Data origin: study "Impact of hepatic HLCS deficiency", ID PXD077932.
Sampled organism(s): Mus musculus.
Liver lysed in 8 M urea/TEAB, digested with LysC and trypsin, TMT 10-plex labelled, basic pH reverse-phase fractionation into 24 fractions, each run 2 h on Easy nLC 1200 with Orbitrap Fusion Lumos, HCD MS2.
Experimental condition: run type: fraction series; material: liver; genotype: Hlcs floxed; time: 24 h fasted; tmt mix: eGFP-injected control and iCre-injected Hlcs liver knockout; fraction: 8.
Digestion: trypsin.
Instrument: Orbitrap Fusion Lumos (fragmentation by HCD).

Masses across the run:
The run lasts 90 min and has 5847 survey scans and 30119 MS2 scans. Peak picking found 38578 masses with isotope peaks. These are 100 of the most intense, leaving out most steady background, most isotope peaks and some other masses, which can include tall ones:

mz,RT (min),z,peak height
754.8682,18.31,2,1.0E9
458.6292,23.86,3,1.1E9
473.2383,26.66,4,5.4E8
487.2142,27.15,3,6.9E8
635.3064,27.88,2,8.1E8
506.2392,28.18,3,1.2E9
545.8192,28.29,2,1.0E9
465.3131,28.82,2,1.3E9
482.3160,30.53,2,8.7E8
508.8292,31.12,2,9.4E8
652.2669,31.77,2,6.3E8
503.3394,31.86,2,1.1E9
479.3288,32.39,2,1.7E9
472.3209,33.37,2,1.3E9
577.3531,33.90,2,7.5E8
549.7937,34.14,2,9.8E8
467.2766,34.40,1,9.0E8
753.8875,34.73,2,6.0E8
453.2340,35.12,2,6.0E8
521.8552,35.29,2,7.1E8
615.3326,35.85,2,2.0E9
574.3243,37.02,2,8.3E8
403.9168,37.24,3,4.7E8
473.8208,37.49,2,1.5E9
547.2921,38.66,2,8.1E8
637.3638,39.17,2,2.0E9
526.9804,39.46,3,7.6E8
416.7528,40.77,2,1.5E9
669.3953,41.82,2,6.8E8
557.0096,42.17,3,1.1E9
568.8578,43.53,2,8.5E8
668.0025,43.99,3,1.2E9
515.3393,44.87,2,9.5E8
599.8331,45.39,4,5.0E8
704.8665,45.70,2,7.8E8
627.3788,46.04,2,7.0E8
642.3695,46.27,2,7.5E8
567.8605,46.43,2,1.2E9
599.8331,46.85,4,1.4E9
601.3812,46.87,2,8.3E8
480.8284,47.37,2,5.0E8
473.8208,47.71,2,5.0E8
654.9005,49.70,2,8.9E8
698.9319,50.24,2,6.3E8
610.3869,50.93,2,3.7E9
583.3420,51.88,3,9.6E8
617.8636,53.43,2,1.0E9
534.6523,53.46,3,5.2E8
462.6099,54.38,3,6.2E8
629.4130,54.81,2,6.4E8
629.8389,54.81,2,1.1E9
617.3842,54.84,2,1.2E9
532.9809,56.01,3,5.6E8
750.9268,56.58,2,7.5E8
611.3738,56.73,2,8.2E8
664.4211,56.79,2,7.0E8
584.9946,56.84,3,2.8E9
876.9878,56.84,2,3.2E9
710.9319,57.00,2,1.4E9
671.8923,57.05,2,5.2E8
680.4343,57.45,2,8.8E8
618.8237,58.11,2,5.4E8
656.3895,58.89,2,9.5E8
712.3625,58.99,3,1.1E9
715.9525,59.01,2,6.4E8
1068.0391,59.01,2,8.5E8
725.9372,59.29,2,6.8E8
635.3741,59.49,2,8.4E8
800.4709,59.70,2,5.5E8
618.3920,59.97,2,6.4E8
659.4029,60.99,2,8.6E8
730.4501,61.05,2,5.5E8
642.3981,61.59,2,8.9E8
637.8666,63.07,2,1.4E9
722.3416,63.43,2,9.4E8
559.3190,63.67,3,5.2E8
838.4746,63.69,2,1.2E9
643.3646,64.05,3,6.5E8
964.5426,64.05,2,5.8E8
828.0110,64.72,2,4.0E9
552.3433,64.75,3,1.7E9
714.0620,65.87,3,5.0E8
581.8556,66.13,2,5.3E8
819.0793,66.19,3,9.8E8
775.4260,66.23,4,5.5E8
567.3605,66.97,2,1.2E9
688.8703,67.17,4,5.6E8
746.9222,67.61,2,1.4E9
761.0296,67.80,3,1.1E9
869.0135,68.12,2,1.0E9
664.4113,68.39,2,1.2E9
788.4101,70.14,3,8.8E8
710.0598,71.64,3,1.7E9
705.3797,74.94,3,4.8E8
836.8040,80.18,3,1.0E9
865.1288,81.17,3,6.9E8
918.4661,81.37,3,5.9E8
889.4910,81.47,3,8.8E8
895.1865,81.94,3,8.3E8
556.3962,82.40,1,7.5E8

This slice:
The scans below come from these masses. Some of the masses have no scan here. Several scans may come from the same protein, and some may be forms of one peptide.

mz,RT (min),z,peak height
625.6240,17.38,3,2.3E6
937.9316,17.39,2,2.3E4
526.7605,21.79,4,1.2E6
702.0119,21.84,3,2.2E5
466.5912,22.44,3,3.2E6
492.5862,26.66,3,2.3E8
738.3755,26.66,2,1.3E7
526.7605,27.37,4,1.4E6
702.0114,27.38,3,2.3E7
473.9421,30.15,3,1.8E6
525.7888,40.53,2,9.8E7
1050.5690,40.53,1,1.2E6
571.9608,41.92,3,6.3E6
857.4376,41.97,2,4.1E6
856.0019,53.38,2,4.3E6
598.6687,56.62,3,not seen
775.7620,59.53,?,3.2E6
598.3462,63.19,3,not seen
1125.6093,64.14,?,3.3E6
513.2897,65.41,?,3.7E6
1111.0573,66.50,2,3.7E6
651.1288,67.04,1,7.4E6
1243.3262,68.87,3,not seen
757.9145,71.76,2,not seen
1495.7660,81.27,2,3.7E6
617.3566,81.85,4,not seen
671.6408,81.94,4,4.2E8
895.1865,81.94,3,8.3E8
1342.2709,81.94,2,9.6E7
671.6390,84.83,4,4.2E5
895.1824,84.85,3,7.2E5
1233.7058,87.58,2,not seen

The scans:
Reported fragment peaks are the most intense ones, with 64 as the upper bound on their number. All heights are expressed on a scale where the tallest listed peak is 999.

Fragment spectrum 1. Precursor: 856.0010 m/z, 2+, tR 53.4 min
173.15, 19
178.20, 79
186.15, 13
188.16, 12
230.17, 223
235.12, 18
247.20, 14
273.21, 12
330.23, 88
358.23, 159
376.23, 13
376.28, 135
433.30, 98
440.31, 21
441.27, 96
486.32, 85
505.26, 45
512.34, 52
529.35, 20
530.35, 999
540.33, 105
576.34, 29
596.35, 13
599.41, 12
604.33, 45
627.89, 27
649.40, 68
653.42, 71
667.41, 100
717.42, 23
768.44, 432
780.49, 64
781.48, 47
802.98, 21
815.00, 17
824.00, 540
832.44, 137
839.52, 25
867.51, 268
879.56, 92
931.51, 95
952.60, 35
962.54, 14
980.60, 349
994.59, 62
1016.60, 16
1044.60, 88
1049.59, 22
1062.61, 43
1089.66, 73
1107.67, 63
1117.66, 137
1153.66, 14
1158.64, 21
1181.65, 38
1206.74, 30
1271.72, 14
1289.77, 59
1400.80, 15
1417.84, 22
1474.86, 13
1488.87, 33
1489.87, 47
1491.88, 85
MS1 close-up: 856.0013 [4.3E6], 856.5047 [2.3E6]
Peptide candidates:
  [TMT6plex]-QM[Oxidation]VIDVLHPGK[TMT6plex] | 0.99
Protein: Small ribosomal subunit protein eS24 (Rps24, P62849)
Ion assignments:
y1: 376.28
y2: 433.30
y3: 530.35
y4: 667.41
y5: 780.49
y6: 879.56
y7: 994.59
y8: 1107.67
y9: 1206.74
b1: 358.23
b2: 505.26
b3: 604.33
b4: 717.42
b5: 832.44
b6: 931.51
b7: 1044.60
b8: 1181.65
y3-H2O: 512.34
y4-H2O: 649.40
y8-H2O: 1089.66
y10-CH4SO: 1289.77
b2-CH4SO: 441.27
b3-CH4SO: 540.33
b4-CH4SO: 653.42
b5-CH4SO: 768.44
b6-CH4SO: 867.51
b7-CH4SO: 980.60
b8-CH4SO: 1117.66
b10-CH4SO: 1271.72
a1: 330.23
a3: 576.34
a7: 1016.60
a8: 1153.66
precursor-CH4SO 2+: 824.00
HP internal: 235.12
intact tag: 230.17

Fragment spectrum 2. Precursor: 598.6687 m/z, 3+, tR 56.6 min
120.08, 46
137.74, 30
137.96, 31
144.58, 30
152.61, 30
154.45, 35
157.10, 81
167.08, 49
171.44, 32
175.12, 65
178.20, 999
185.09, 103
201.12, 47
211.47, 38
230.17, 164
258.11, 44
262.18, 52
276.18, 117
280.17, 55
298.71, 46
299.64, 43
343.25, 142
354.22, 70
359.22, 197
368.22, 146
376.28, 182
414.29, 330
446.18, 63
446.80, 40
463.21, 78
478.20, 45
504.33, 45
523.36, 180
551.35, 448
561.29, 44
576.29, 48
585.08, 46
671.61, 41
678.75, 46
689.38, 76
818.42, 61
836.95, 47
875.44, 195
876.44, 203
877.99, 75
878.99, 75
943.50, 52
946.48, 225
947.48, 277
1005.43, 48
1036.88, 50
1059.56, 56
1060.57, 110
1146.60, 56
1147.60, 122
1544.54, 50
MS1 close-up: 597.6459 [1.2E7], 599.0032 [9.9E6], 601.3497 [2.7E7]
Peptide candidates:
  [TMT6plex]-LAHPSLAGELLC[Carbamidomethyl]QR | 0.99
Protein: Epididymis-specific alpha-mannosidase (Man2b2, O54782)
Ion assignments:
y1: 175.12
y3: 463.21
y4: 576.29
y5: 689.38
y6: 818.42
y7: 875.44
y8: 946.48
y9: 1059.56
y10: 1146.60
b1: 343.25
b2: 414.29
b3: 551.35
b3 2+: 276.18
b5 2+: 368.22
y3-NH3: 446.18
b5-H2O 2+: 359.22
a3: 523.36
PS-CO internal: 157.10
PS-H2O internal: 167.08
PS internal: 185.09
SL internal: 201.12
AGE internal: 258.11
intact tag: 230.17
y7 13C: 876.44

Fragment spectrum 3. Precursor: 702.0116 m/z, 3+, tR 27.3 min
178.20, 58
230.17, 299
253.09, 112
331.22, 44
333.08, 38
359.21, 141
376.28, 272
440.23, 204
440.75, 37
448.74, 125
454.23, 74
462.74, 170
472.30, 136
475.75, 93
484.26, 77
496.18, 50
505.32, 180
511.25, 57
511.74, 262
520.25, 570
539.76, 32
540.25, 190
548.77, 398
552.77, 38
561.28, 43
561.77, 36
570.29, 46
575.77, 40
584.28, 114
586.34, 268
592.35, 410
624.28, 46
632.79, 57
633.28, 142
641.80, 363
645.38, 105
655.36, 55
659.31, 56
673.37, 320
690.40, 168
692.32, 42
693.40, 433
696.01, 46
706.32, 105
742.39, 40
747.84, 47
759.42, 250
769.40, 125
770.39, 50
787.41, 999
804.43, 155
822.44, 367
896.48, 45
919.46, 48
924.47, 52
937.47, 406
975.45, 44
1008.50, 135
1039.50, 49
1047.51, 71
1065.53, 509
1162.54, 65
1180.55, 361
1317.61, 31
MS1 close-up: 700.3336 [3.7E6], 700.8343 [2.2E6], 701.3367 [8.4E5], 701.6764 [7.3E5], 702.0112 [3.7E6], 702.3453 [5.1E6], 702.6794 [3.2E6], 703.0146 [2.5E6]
Peptide candidates:
  [TMT6plex]-ELNSNHDGADETSEK[TMT6plex] | 0.99
Protein: Isoform 2 of Protein SET (Set, Q9EQU5-2)
Ion assignments:
y1: 376.28
y2: 505.32
y3: 592.35
y4: 693.40
y5: 822.44
y6: 937.47
y7: 1008.50
y8: 1065.53
y9: 1180.55
y10: 1317.61
y10 2+: 659.31
b1: 359.21
b2: 472.30
b3: 586.34
b4: 673.37
b5: 787.41
b6: 924.47
b6 2+: 462.74
b7: 1039.50
b7 2+: 520.25
b8 2+: 548.77
b9 2+: 584.28
b10 2+: 641.80
b11 2+: 706.32
y5-H2O: 804.43
y6-H2O: 919.46
y8-H2O: 1047.51
y9-H2O: 1162.54
b4-H2O: 655.36
b5-H2O: 769.40
b5-NH3: 770.39
b6-NH3 2+: 454.23
b7-H2O 2+: 511.25
b7-NH3 2+: 511.74
b8-H2O 2+: 539.76
b8-NH3 2+: 540.25
b9-NH3 2+: 575.77
b10-H2O 2+: 632.79
b10-NH3 2+: 633.28
b12-H2O 2+: 747.84
a1: 331.22
a4: 645.38
a5: 759.42
a6: 896.48
precursor-H2O 3+: 696.01
HD internal: 253.09
intact tag: 230.17

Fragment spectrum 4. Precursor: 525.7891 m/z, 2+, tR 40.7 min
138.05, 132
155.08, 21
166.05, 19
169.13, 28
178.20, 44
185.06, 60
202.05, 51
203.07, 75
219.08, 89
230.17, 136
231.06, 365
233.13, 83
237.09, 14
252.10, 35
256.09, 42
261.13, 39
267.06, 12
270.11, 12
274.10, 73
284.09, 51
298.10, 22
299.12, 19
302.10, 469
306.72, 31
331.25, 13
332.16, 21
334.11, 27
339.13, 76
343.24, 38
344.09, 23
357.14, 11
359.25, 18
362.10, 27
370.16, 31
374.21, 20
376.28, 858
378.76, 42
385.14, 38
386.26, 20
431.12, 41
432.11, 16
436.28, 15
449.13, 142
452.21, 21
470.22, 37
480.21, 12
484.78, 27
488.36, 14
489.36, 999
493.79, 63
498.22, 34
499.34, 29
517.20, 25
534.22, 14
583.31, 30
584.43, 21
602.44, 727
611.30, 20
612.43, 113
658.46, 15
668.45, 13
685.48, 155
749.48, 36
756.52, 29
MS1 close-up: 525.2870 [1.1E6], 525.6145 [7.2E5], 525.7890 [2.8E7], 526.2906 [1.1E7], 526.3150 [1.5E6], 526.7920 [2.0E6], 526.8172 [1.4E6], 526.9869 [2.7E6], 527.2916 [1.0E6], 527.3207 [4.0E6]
Peptide candidates:
  DDAM[Oxidation]LLK[TMT6plex] | 0.98
Protein: 60 kDa heat shock protein, mitochondrial (Hspd1, P63038) (or a close relative)
Ion assignments:
y1: 376.28
y2: 489.36
y3: 602.44
y4: 749.48
b2: 231.06
b3: 302.10
b4: 449.13
y1-NH3: 359.25
y3-H2O: 584.43
y4-CH4SO: 685.48
y5-CH4SO: 756.52
b3-H2O: 284.09
b4-CH4SO: 385.14
b4-H2O: 431.12
b5-CH4SO: 498.22
b6-CH4SO: 611.30
a2: 203.07
a3: 274.10
precursor-CH4SO 2+: 493.79
AM[Oxidation] internal: 219.08
M[Oxidation]L-CO internal: 233.13
M[Oxidation]L internal: 261.13
AM[Oxidation]L internal: 332.16
DAM[Oxidation] internal: 334.11
M[Oxidation]LL internal: 374.21
intact tag: 230.17

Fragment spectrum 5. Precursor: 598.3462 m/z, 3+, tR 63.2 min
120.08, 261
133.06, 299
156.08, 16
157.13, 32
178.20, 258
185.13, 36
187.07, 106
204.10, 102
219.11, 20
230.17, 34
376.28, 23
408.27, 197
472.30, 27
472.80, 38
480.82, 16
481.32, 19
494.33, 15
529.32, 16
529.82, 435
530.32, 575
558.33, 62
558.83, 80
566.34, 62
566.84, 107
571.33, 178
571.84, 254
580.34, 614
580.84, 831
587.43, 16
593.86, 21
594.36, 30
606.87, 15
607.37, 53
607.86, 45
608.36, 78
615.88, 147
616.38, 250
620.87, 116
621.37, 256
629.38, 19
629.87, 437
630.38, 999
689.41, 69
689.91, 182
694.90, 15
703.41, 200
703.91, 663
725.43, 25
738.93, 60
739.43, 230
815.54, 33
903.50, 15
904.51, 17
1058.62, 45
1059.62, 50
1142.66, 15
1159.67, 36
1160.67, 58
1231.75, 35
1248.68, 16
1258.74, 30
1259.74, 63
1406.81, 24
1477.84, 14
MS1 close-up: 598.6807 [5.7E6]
Peptide candidates:
  [TMT6plex]-K[TMT6plex]LDQDTVFALAN | 0.99
Protein: Alpha-1-antitrypsin 1-1 (Serpina1a, P07758) (or a close relative)
Ion assignments:
y1: 133.06
y2: 204.10
b1: 587.43
b3: 815.54
b3 2+: 408.27
b4 2+: 472.30
b5: 1058.62
b5 2+: 529.82
b6: 1159.67
b6 2+: 580.34
b7: 1258.74
b7 2+: 629.87
b8 2+: 703.41
b9 2+: 738.93
y2-NH3: 187.07
b6-H2O 2+: 571.33
b7-H2O 2+: 620.87
AL-CO internal: 157.13
AL internal: 185.13
FA internal: 219.11
F immonium: 120.08
intact tag: 230.17
b5 2+ 13C: 530.32
b6 2+ 13C: 580.84
b5 13C: 1059.62

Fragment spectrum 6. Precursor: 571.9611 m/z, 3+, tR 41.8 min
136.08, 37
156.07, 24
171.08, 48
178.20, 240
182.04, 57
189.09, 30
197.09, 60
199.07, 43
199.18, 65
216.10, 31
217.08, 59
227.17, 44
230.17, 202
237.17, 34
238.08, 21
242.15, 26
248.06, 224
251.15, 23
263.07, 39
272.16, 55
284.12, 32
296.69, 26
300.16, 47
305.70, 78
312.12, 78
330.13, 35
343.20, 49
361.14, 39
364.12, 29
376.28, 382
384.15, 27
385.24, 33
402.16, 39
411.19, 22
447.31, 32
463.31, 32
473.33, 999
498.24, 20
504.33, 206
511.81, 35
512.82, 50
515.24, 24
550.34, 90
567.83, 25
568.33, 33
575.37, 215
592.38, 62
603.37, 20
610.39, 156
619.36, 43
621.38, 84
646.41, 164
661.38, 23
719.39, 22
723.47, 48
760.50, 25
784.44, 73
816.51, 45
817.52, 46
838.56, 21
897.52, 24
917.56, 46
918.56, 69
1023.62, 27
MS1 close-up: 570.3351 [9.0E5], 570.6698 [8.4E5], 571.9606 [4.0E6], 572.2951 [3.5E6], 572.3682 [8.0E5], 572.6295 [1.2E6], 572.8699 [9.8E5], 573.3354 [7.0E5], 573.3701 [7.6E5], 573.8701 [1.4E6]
Peptide candidates:
  [Acetyl]-ATDM[Oxidation]SQGELIHPK[TMT6plex] | 0.99
Protein: Heterochromatin protein 1-binding protein 3 (Hp1bp3, Q3TEA8)
Ion assignments:
y1: 376.28
y2: 473.33
y2 2+: 237.17
y3: 610.39
y3 2+: 305.70
y4: 723.47
y7 2+: 511.81
y9 2+: 619.36
b3: 330.13
y3-H2O: 592.38
b2-H2O: 197.09
b3-H2O: 312.12
GEL internal: 300.16
TDM[Oxidation] internal: 364.12
SQGE internal: 402.16
intact tag: 230.17

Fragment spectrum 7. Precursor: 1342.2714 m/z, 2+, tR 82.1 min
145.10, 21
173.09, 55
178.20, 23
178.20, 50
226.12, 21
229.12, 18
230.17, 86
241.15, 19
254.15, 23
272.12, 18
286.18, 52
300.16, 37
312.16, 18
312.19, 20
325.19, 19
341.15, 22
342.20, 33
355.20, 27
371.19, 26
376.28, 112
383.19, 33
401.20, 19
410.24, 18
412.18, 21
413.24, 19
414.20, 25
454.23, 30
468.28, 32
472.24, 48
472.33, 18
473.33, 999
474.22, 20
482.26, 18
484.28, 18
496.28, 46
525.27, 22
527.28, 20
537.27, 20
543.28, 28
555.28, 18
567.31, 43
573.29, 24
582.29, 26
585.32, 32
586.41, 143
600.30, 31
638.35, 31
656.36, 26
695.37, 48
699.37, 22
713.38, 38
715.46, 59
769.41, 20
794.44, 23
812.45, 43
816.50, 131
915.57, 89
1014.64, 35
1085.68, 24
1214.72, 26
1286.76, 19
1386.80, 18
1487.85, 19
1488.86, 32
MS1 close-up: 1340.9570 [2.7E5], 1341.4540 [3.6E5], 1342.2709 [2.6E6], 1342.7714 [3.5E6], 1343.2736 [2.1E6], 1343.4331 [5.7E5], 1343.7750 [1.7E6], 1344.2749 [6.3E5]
Peptide candidates:
  TALLDAAGVASLLTTAEAVVTEIPK[TMT6plex] | 0.95
Protein: 60 kDa heat shock protein, mitochondrial (Hspd1, P63038)
Ion assignments:
y1: 376.28
y2: 473.33
y3: 586.41
y4: 715.46
y5: 816.50
y6: 915.57
y7: 1014.64
y8: 1085.68
y9: 1214.72
y11: 1386.80
y12: 1487.85
b2: 173.09
b3: 286.18
b6: 585.32
b7: 656.36
b8: 713.38
b9: 812.45
b5-H2O: 496.28
b6-H2O: 567.31
b7-H2O: 638.35
b8-H2O: 695.37
b9-H2O: 794.44
a2: 145.10
LD internal: 229.12
AEA internal: 272.12
LDA internal: 300.16
LLD internal: 342.20
LDAA internal: 371.19
ALLD internal: 413.24
intact tag: 230.17
y12 13C: 1488.86

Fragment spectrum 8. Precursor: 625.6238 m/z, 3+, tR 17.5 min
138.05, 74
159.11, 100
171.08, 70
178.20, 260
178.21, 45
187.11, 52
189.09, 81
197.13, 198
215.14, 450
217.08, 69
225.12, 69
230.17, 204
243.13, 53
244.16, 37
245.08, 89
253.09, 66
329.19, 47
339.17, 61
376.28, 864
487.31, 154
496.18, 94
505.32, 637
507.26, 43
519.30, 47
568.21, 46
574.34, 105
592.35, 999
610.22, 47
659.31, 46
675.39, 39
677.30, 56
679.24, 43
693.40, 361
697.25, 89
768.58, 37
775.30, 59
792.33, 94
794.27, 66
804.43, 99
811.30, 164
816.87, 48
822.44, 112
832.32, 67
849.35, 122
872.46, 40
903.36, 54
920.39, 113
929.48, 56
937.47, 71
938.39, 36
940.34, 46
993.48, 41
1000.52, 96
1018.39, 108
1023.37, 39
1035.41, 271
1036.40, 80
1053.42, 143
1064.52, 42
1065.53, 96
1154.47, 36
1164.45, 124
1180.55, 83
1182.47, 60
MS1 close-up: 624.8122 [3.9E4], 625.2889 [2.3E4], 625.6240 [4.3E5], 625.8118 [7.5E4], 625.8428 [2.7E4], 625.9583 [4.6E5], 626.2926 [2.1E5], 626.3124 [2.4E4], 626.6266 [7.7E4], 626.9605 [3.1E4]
Compared with scan 3, the neutral mass is about 229.16 Da lighter. Shared peaks include scan 3's y2, y3, y4, y5, y6, y8, y9 and y10 2+. Moved by the same mass: that scan's b2 to 243.13.
Peptide candidates:
  ELNSNHDGADETSEK[TMT6plex] | 0.99
Protein: Isoform 2 of Protein SET (Set, Q9EQU5-2)
Ion assignments:
y1: 376.28
y2: 505.32
y3: 592.35
y4: 693.40
y5: 822.44
y6: 937.47
y8: 1065.53
y9: 1180.55
y10 2+: 659.31
y13 2+: 816.87
b2: 243.13
b9: 938.39
b10: 1053.42
b11: 1182.47
y2-H2O: 487.31
y2-H2O 2+: 244.16
y3-H2O: 574.34
y4-H2O: 675.39
y5-H2O: 804.43
b2-H2O: 225.12
b3-H2O: 339.17
b6-H2O: 677.30
b7-H2O: 792.33
b8-H2O: 849.35
b9-H2O: 920.39
b10-H2O: 1035.41
b10-NH3: 1036.40
b11-H2O: 1164.45
a2: 215.14
a11: 1154.47
TS-H2O internal: 171.08
TS internal: 189.09
SE internal: 217.08
DE internal: 245.08
HD internal: 253.09
intact tag: 230.17

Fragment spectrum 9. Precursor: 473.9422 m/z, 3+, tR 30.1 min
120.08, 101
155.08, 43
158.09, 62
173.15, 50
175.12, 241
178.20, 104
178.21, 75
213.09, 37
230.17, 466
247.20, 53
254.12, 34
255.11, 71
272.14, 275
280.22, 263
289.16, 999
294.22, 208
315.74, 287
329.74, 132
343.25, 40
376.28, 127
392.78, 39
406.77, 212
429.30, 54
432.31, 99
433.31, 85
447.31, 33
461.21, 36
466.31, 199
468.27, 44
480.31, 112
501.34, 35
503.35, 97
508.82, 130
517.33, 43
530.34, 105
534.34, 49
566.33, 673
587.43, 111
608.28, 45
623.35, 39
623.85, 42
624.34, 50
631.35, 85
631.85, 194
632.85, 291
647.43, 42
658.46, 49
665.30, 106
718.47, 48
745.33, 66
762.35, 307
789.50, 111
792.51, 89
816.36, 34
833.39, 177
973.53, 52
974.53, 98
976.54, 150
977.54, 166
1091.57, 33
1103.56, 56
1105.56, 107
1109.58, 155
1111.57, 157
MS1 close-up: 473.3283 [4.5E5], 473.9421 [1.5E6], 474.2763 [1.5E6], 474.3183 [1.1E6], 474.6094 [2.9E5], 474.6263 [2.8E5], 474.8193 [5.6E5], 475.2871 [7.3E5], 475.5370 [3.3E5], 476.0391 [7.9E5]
Peptide candidates:
  [TMT6plex]-K[TMT6plex]APGFGDNR | 0.99
Protein: 60 kDa heat shock protein, mitochondrial (Hspd1, P63038)
Ion assignments:
y1: 175.12
y2: 289.16
y4: 461.21
y5: 608.28
y6: 665.30
y7: 762.35
y8: 833.39
b1: 587.43
b1 2+: 294.22
b2: 658.46
b2 2+: 329.74
b4 2+: 406.77
b5 2+: 480.31
b6 2+: 508.82
b7 2+: 566.33
b8 2+: 623.35
y1-NH3: 158.09
y2-NH3: 272.14
y7-NH3: 745.33
y8-NH3: 816.36
precursor-NH3 3+: 468.27
PG internal: 155.08
F immonium: 120.08
intact tag: 230.17

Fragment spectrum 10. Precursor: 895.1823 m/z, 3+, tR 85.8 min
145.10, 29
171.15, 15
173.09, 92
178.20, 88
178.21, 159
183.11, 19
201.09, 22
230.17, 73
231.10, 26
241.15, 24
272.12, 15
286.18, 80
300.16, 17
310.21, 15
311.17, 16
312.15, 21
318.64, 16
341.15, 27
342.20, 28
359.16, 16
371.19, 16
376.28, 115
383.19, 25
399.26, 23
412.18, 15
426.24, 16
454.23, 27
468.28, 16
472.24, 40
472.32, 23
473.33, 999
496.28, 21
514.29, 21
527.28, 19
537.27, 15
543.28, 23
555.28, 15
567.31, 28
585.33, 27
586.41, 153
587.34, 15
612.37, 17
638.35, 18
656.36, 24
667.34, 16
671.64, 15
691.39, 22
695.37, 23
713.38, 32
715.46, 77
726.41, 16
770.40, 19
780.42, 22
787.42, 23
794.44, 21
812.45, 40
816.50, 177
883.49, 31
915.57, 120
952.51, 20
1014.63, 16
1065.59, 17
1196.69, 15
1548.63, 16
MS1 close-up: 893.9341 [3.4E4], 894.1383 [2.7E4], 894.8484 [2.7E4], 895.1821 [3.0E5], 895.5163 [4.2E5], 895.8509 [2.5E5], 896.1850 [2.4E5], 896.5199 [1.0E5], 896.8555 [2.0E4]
The same neutral mass as scan 7, in a different charge state, but 4 min later. Shared peaks include scan 7's b9, y1, y2, y3, y4, y5, y6 and y7.
Peptide candidates:
  TALLDAAGVASLLTTAEAVVTEIPK[TMT6plex] | 0.99
Protein: 60 kDa heat shock protein, mitochondrial (Hspd1, P63038)
Ion assignments:
y1: 376.28
y2: 473.33
y3: 586.41
y4: 715.46
y5: 816.50
y6: 915.57
y7: 1014.63
b2: 173.09
b3: 286.18
b4: 399.26
b5: 514.29
b6: 585.33
b7: 656.36
b8: 713.38
b9: 812.45
b10: 883.49
b13: 1196.69
b5-H2O: 496.28
b6-H2O: 567.31
b7-H2O: 638.35
b8-H2O: 695.37
b9-H2O: 794.44
b11-H2O: 952.51
b12-H2O: 1065.59
a2: 145.10
AE internal: 201.09
TE internal: 231.10
AEA internal: 272.12
LDA internal: 300.16
LLD internal: 342.20
LDAA internal: 371.19
intact tag: 230.17

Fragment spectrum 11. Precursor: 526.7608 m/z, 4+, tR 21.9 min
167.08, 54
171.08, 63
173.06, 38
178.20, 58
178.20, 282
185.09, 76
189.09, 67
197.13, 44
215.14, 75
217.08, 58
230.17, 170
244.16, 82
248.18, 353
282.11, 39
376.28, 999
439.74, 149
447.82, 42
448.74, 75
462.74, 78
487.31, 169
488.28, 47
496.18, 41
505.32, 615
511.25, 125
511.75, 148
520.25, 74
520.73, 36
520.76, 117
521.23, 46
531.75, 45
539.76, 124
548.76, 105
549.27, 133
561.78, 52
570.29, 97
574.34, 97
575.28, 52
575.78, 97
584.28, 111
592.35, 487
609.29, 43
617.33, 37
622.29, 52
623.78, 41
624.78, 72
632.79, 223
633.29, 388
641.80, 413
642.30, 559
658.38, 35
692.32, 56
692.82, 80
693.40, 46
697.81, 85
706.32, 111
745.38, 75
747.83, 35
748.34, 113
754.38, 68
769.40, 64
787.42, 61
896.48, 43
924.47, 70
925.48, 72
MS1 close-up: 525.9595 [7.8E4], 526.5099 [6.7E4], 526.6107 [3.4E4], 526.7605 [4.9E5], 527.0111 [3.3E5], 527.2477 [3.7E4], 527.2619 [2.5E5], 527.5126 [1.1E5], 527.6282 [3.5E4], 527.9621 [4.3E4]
Same neutral mass as scan 3, in a different charge state, but 5 min earlier. Shared peaks include that scan's b8 2+, b9 2+, b10 2+, b11 2+, y1, y2, y3 and y4.
Peptide candidates:
  [TMT6plex]-ELNSNHDGADETSEK[TMT6plex] | 0.99
Protein: Isoform 2 of Protein SET (Set, Q9EQU5-2)
Ion assignments:
y1: 376.28
y2: 505.32
y3: 592.35
y4: 693.40
b5: 787.42
b6: 924.47
b6 2+: 462.74
b7 2+: 520.25
b8 2+: 548.76
b9 2+: 584.28
b10 2+: 641.80
b11 2+: 706.32
y2-H2O: 487.31
y2-H2O 2+: 244.16
y3-H2O: 574.34
b5-H2O: 769.40
b7-H2O 2+: 511.25
b8-H2O 2+: 539.76
b9-H2O 2+: 575.28
b10-H2O 2+: 632.79
b11-NH3 2+: 697.81
b12-H2O 2+: 747.83
a6: 896.48
TS-H2O internal: 171.08
DG internal: 173.06
TS internal: 189.09
SE internal: 217.08
intact tag: 230.17
b7-H2O 2+ 13C: 511.75
b8 2+ 13C: 549.27
b10 2+ 13C: 642.30
b6 13C: 925.48

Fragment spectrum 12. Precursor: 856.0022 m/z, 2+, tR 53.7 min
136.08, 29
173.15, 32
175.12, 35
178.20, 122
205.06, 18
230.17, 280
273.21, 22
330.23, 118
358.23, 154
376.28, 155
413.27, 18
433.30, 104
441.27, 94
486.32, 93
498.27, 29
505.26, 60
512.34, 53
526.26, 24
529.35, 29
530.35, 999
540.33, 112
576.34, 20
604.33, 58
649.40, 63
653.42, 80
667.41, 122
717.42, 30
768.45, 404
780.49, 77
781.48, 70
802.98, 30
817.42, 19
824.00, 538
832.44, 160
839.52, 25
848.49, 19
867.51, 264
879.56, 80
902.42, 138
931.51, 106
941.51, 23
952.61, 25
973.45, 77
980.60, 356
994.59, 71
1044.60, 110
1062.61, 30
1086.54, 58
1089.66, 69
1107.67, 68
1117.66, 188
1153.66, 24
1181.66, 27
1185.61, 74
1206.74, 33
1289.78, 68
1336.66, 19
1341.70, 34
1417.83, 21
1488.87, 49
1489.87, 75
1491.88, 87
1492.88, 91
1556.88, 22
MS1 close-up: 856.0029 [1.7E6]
The same precursor as scan 1 and at about the same time. The peaks in common include that scan's y2, y3, y4, y5, y6, y7, y8 and y9.
Peptide candidates:
  [TMT6plex]-QM[Oxidation]VIDVLHPGK[TMT6plex] | 0.99
Protein: Small ribosomal subunit protein eS24 (Rps24, P62849)
Ion assignments:
y1: 376.28
y2: 433.30
y3: 530.35
y4: 667.41
y5: 780.49
y6: 879.56
y7: 994.59
y8: 1107.67
y9: 1206.74
b1: 358.23
b2: 505.26
b3: 604.33
b4: 717.42
b5: 832.44
b6: 931.51
b7: 1044.60
b8: 1181.66
y3-H2O: 512.34
y4-H2O: 649.40
y8-H2O: 1089.66
y10-CH4SO: 1289.78
b2-CH4SO: 441.27
b3-CH4SO: 540.33
b4-CH4SO: 653.42
b5-CH4SO: 768.45
b6-CH4SO: 867.51
b7-CH4SO: 980.60
b8-CH4SO: 1117.66
a1: 330.23
a3: 576.34
a8: 1153.66
precursor-CH4SO 2+: 824.00
intact tag: 230.17

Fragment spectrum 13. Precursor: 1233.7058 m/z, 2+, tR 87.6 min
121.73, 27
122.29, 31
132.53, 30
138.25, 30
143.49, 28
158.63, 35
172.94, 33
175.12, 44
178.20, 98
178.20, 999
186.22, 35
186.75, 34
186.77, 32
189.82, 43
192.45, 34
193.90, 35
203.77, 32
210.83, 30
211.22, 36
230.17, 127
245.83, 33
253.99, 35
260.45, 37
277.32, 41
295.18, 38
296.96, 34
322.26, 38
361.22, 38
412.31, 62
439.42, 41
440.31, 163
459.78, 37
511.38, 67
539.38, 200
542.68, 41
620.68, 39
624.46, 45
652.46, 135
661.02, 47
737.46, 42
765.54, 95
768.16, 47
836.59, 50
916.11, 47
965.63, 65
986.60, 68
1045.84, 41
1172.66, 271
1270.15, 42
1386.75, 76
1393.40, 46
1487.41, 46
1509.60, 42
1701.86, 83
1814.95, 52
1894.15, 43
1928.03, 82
Peptide candidates:
  [TMT6plex]-PLVIIAEDVDGEALSTLVLNR | 0.99
Protein: 60 kDa heat shock protein, mitochondrial (Hspd1, P63038)
Ion assignments:
y1: 175.12
y9: 986.60
y11: 1172.66
y13: 1386.75
y16: 1701.86
y17: 1814.95
y18: 1928.03
b2: 440.31
b3: 539.38
b4: 652.46
b5: 765.54
b6: 836.59
b7: 965.63
a2: 412.31
a3: 511.38
a4: 624.46
intact tag: 230.17

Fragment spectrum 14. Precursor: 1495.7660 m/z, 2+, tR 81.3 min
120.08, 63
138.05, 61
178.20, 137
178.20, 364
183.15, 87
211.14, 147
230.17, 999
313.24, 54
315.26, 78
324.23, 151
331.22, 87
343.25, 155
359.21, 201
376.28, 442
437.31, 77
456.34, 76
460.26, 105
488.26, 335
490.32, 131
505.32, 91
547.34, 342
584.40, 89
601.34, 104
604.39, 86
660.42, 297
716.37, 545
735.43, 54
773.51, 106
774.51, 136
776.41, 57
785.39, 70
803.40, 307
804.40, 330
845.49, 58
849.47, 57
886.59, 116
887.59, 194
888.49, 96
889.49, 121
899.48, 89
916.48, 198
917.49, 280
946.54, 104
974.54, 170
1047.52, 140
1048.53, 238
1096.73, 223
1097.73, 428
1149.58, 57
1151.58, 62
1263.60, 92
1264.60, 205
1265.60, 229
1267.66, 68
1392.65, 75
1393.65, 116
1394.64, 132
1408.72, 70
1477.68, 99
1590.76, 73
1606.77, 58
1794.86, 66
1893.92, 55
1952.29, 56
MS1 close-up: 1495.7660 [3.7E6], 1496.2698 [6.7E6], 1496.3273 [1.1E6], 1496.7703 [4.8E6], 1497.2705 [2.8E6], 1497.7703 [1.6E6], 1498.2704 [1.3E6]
Peptide candidates:
  [TMT6plex]-ILQSSSEVGYDAMLGDFVNMVEK[TMT6plex] | 0.90
Protein: 60 kDa heat shock protein, mitochondrial (Hspd1, P63038)
Ion assignments:
y1: 376.28
y2: 505.32
y3: 604.39
y4: 735.43
y5: 849.47
y9: 1267.66
b1: 343.25
b2: 456.34
b3: 584.40
b6: 845.49
b7: 974.54
b11: 1408.72
a1: 315.26
a7: 946.54
F immonium: 120.08
intact tag: 230.17

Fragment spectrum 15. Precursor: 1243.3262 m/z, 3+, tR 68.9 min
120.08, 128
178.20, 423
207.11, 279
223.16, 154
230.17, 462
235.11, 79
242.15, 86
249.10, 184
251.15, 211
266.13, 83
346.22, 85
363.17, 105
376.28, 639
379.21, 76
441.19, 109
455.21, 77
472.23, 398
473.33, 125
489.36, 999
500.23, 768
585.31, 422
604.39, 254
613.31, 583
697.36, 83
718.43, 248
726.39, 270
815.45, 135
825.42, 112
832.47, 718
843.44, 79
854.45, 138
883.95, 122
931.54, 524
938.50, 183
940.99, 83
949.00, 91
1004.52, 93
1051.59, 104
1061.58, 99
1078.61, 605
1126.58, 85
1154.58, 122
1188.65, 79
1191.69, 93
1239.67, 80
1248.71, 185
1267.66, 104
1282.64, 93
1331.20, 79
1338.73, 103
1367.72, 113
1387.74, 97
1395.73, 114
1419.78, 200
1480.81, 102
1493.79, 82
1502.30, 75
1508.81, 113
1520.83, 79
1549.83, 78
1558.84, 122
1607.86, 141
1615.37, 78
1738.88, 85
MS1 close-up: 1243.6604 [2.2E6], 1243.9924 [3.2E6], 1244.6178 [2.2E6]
Peptide candidates:
  SFQHLLQTLNRPDSELQLSTGNGLFVNNDLK[TMT6plex] | 0.99
Protein: Alpha-1-antitrypsin 1-1 (Serpina1a, P07758) (or a close relative)
Ion assignments:
y1: 376.28
y2: 489.36
y3: 604.39
y4: 718.43
y5: 832.47
y6: 931.54
y7: 1078.61
y8: 1191.69
y9: 1248.71
y11: 1419.78
y12: 1520.83
y13: 1607.86
b2: 235.11
b3: 363.17
b4: 500.23
b5: 613.31
b6: 726.39
b7: 854.45
b11: 1338.73
b15 2+: 883.95
b17 2+: 1004.52
y5-NH3: 815.45
y7-NH3: 1061.58
y26-NH3 2+: 1549.83
a2: 207.11
a4: 472.23
a5: 585.31
HL-CO internal: 223.16
LQ internal: 242.15
HL internal: 251.15
QH internal: 266.13
QHL internal: 379.21
F immonium: 120.08
intact tag: 230.17

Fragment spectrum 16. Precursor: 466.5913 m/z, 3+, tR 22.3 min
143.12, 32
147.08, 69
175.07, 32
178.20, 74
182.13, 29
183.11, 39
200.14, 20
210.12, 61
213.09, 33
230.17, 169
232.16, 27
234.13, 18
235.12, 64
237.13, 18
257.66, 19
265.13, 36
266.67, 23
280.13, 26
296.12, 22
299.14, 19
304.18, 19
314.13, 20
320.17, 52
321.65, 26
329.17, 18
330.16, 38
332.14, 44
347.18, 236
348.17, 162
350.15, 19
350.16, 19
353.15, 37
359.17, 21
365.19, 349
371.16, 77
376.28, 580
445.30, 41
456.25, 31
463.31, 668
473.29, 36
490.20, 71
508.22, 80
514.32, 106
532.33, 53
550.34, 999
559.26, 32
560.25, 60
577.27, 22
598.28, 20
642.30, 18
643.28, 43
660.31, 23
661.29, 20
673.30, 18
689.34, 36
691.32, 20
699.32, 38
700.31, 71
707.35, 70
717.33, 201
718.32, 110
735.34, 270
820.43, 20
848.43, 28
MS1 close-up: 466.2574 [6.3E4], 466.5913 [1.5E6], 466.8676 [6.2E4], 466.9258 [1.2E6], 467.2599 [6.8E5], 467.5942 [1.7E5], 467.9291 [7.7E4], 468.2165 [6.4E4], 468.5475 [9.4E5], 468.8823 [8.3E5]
Peptide candidates:
  QVHPDTGISSK[TMT6plex] | 0.99
Protein: H2B.U histone 2 (H2bu2, Q9D2U9) (or a close relative)
Ion assignments:
y1: 376.28
y2: 463.31
y2 2+: 232.16
y3: 550.34
b3: 365.19
b5: 577.27
b7: 735.34
b8: 848.43
y2-H2O: 445.30
y3-H2O: 532.33
y3-H2O 2+: 266.67
b2-H2O: 210.12
b3-H2O: 347.18
b3-NH3: 348.17
b5-H2O: 559.26
b5-NH3: 560.25
b5-H2O 2+: 280.13
b6-H2O: 660.31
b6-NH3: 661.29
b7-H2O: 717.33
b7-NH3: 718.32
b7-H2O 2+: 359.17
a2: 200.14
a7: 707.35
a8: 820.43
SS-CO internal: 147.08
SS internal: 175.07
PD internal: 213.09
HP internal: 235.12
VH internal: 237.13
PDT-H2O internal: 296.12
PDT internal: 314.13
HPD internal: 350.15
PDTG internal: 371.16
intact tag: 230.17

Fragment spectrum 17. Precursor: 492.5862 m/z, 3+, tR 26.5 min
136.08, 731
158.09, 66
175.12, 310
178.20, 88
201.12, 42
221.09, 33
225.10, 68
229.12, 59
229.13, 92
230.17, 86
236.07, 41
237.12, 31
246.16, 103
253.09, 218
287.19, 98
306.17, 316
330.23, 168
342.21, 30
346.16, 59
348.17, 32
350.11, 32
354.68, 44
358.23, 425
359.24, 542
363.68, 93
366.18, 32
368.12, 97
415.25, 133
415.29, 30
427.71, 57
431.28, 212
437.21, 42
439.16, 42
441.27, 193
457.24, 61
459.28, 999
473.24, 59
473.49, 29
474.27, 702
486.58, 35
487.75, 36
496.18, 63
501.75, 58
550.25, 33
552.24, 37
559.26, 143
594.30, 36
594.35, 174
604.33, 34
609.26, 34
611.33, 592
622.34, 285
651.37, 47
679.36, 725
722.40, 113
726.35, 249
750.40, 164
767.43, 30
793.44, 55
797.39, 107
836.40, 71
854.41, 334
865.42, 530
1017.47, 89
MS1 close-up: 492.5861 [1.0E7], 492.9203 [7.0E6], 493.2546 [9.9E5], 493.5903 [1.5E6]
Peptide candidates:
  [TMT6plex]-GATYGADHDLAR | 0.99
Protein: All-trans-retinol 13,14-reductase (Retsat, Q64FW2)
Ion assignments:
y1: 175.12
y2: 246.16
y3: 359.24
y4: 474.27
y5: 611.33
y5 2+: 306.17
y6: 726.35
y6 2+: 363.68
y7: 797.39
y8: 854.41
y8 2+: 427.71
y9: 1017.47
b1: 287.19
b2: 358.23
b3: 459.28
b4: 622.34
b5: 679.36
b6: 750.40
b7: 865.42
b8 2+: 501.75
b9 2+: 559.26
y1-NH3: 158.09
y2-NH3: 229.13
y3-NH3: 342.21
y4-NH3: 457.24
y5-NH3: 594.30
y6-H2O 2+: 354.68
y8-H2O: 836.40
b3-H2O: 441.27
b4-H2O: 604.33
b9-H2O 2+: 550.25
a2: 330.23
a3: 431.28
a4: 594.35
a5: 651.37
a6: 722.40
precursor-H2O 3+: 486.58
DL-CO internal: 201.12
YG internal: 221.09
DH-CO internal: 225.10
DL internal: 229.12
DH internal: 253.09
HDL internal: 366.18
DHD internal: 368.12
HDLA internal: 437.21
ADHD internal: 439.16
Y immonium: 136.08
intact tag: 230.17

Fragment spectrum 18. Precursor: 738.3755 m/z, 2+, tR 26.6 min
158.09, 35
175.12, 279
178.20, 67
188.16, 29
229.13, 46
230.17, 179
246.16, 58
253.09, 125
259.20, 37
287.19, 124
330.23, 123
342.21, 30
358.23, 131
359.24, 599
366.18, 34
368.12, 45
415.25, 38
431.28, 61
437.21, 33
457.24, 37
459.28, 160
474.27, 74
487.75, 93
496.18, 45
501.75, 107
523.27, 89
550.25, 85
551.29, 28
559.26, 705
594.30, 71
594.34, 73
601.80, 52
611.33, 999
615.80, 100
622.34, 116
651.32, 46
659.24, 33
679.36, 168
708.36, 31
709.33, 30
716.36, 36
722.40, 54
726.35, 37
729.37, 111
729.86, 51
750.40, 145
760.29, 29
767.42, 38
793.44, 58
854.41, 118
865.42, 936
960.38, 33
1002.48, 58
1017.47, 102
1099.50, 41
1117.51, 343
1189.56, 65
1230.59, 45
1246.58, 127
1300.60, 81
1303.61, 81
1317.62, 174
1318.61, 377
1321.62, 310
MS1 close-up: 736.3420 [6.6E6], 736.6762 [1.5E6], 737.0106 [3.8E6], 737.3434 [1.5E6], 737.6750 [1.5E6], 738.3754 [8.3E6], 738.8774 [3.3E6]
The same neutral mass as scan 17, in a different charge state and at about the same time. Shared peaks include scan 17's y1, y2, y3, y4, y5, y6, y8 and y9.
Peptide candidates:
  [TMT6plex]-GATYGADHDLAR | 0.99
Protein: All-trans-retinol 13,14-reductase (Retsat, Q64FW2)
Ion assignments:
y1: 175.12
y2: 246.16
y3: 359.24
y4: 474.27
y5: 611.33
y6: 726.35
y8: 854.41
y9: 1017.47
y11: 1189.56
b1: 287.19
b2: 358.23
b3: 459.28
b4: 622.34
b5: 679.36
b6: 750.40
b7: 865.42
b8: 1002.48
b8 2+: 501.75
b9: 1117.51
b9 2+: 559.26
b10: 1230.59
b10 2+: 615.80
b11 2+: 651.32
y1-NH3: 158.09
y2-NH3: 229.13
y3-NH3: 342.21
y4-NH3: 457.24
y5-NH3: 594.30
y6-NH3: 709.33
b9-H2O: 1099.50
b9-H2O 2+: 550.25
a1: 259.20
a2: 330.23
a3: 431.28
a4: 594.34
a6: 722.40
precursor-H2O 2+: 729.37
precursor-NH3 2+: 729.86
DH internal: 253.09
HDL internal: 366.18
DHD internal: 368.12
HDLA internal: 437.21
intact tag: 230.17

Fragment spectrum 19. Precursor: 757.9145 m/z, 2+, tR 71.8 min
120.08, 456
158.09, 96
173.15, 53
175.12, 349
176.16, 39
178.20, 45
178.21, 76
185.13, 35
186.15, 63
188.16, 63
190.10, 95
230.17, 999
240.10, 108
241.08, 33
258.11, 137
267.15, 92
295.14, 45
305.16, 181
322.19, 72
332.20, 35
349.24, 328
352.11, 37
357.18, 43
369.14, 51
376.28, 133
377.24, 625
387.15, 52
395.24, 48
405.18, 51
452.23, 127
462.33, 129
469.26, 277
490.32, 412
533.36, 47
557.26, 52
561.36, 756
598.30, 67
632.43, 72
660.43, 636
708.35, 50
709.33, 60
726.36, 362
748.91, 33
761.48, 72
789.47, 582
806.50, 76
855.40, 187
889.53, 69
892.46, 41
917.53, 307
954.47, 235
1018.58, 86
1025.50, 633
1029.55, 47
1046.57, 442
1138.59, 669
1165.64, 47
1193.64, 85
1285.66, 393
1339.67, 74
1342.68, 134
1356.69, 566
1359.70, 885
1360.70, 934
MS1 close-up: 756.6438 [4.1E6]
Peptide candidates:
  [TMT6plex]-FIAVEQEFFR | 0.99
Protein: Epididymis-specific alpha-mannosidase (Man2b2, O54782)
Ion assignments:
y1: 175.12
y2: 322.19
y3: 469.26
y4: 598.30
y5: 726.36
y6: 855.40
y7: 954.47
y8: 1025.50
y9: 1138.59
b1: 377.24
b2: 490.32
b3: 561.36
b4: 660.43
b5: 789.47
b6: 917.53
b7: 1046.57
b8: 1193.64
y1-NH3: 158.09
y2-NH3: 305.16
y3-NH3: 452.23
y5-H2O: 708.35
y5-NH3: 709.33
b7-NH3: 1029.55
a1: 349.24
a2: 462.33
a3: 533.36
a4: 632.43
a5: 761.48
a6: 889.53
a7: 1018.58
a8: 1165.64
precursor-H2O 2+: 748.91
IA internal: 185.13
EQ-H2O internal: 240.10
EQ internal: 258.11
FF-CO internal: 267.15
FF internal: 295.14
VEQ internal: 357.18
EQE-H2O internal: 369.14
EQE internal: 387.15
QEF internal: 405.18
F immonium: 120.08
intact tag: 230.17

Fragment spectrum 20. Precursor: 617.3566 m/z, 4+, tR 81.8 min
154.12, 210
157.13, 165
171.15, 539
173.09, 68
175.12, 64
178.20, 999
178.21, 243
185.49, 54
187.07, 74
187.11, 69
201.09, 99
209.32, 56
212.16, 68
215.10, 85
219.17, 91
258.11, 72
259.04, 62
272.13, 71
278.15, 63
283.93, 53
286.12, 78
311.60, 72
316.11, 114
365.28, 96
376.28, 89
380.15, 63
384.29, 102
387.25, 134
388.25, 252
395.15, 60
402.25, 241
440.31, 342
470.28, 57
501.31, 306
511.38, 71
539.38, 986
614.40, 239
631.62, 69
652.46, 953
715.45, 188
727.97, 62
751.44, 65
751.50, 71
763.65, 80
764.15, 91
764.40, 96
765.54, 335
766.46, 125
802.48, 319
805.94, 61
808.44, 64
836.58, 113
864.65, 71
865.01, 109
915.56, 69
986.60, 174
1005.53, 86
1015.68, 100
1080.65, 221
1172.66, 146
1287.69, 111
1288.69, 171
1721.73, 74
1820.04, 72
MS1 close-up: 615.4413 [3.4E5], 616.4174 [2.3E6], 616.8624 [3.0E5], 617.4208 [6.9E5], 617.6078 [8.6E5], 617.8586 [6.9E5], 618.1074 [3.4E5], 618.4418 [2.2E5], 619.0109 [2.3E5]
Same neutral mass as scan 13, at another charge, but 6 min earlier. Shared peaks include that scan's b2, b3, b4, b5, b6, y1, y9 and y11.
Peptide candidates:
  [TMT6plex]-PLVIIAEDVDGEALSTLVLNR | 0.99
Protein: 60 kDa heat shock protein, mitochondrial (Hspd1, P63038)
Ion assignments:
y1: 175.12
y3: 402.25
y4: 501.31
y5: 614.40
y6: 715.45
y7: 802.48
y8: 915.56
y9: 986.60
y11: 1172.66
y12: 1287.69
b2: 440.31
b3: 539.38
b4: 652.46
b5: 765.54
b6: 836.58
b8: 1080.65
y2-NH3: 272.13
a3: 511.38
AE-CO internal: 173.09
GE internal: 187.07
DV-CO internal: 187.11
AE internal: 201.09
DV internal: 215.10
GEA internal: 258.11
AED internal: 316.11
y12 13C: 1288.69

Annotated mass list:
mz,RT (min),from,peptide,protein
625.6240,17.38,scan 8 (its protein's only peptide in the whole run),ELNSNHDGADETSEK[TMT6plex],Set (rests on one peptide)
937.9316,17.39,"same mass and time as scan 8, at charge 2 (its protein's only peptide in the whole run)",ELNSNHDGADETSEK[TMT6plex],Set (rests on one peptide)
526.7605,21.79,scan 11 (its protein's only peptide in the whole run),[TMT6plex]-ELNSNHDGADETSEK[TMT6plex],Set (rests on one peptide)
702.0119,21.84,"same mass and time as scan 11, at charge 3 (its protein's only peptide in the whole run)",[TMT6plex]-ELNSNHDGADETSEK[TMT6plex],Set (rests on one peptide)
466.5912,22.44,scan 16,QVHPDTGISSK[TMT6plex],H2bu2 (or a close relative)
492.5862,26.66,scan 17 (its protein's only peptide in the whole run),[TMT6plex]-GATYGADHDLAR,Retsat (rests on one peptide)
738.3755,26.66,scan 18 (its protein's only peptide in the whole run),[TMT6plex]-GATYGADHDLAR,Retsat (rests on one peptide)
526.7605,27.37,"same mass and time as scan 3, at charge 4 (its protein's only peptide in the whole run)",[TMT6plex]-ELNSNHDGADETSEK[TMT6plex],Set (rests on one peptide)
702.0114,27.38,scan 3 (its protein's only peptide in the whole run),[TMT6plex]-ELNSNHDGADETSEK[TMT6plex],Set (rests on one peptide)
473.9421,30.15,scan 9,[TMT6plex]-K[TMT6plex]APGFGDNR,Hspd1
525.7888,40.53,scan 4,DDAM[Oxidation]LLK[TMT6plex],Hspd1 (or a close relative)
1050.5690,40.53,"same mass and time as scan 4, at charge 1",DDAM[Oxidation]LLK[TMT6plex],Hspd1 (or a close relative)
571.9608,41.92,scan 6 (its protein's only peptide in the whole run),[Acetyl]-ATDM[Oxidation]SQGELIHPK[TMT6plex],Hp1bp3 (rests on one peptide)
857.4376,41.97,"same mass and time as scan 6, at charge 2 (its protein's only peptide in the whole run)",[Acetyl]-ATDM[Oxidation]SQGELIHPK[TMT6plex],Hp1bp3 (rests on one peptide)
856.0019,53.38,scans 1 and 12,[TMT6plex]-QM[Oxidation]VIDVLHPGK[TMT6plex],Rps24
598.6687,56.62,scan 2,[TMT6plex]-LAHPSLAGELLC[Carbamidomethyl]QR,Man2b2
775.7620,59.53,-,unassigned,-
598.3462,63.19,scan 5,[TMT6plex]-K[TMT6plex]LDQDTVFALAN,Serpina1a (or a close relative)
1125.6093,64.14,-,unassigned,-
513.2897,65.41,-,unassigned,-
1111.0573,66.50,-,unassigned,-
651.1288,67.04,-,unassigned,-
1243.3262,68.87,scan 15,SFQHLLQTLNRPDSELQLSTGNGLFVNNDLK[TMT6plex],Serpina1a (or a close relative)
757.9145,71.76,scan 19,[TMT6plex]-FIAVEQEFFR,Man2b2
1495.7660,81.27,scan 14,[TMT6plex]-ILQSSSEVGYDAMLGDFVNMVEK[TMT6plex],Hspd1
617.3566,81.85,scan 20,[TMT6plex]-PLVIIAEDVDGEALSTLVLNR,Hspd1
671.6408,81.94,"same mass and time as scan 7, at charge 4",TALLDAAGVASLLTTAEAVVTEIPK[TMT6plex],Hspd1
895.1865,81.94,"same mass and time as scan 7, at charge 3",TALLDAAGVASLLTTAEAVVTEIPK[TMT6plex],Hspd1
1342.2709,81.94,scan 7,TALLDAAGVASLLTTAEAVVTEIPK[TMT6plex],Hspd1
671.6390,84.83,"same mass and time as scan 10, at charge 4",TALLDAAGVASLLTTAEAVVTEIPK[TMT6plex],Hspd1
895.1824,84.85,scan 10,TALLDAAGVASLLTTAEAVVTEIPK[TMT6plex],Hspd1
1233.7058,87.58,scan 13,[TMT6plex]-PLVIIAEDVDGEALSTLVLNR,Hspd1

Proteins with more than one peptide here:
- Scans 2 and 19: 2 peptides of Epididymis-specific alpha-mannosidase (Man2b2, O54782). These scans cover residues 72-81 and 696-709 of its 1018 residues.
- Scans 4, 7, 9, 10, 13, 14 and 20: 5 peptides of 60 kDa heat shock protein, mitochondrial (Hspd1, P63038). These scans cover residues 270-290, 301-309, 353-359, 494-516 and 527-551 of its 573 residues. 1 of the peptides could also come from a close relative.
- Scans 5 and 15: 2 peptides of Alpha-1-antitrypsin 1-1 (Serpina1a, P07758). These scans cover residues 113-143 and 193-204 of its 413 residues. Each could also come from a close relative.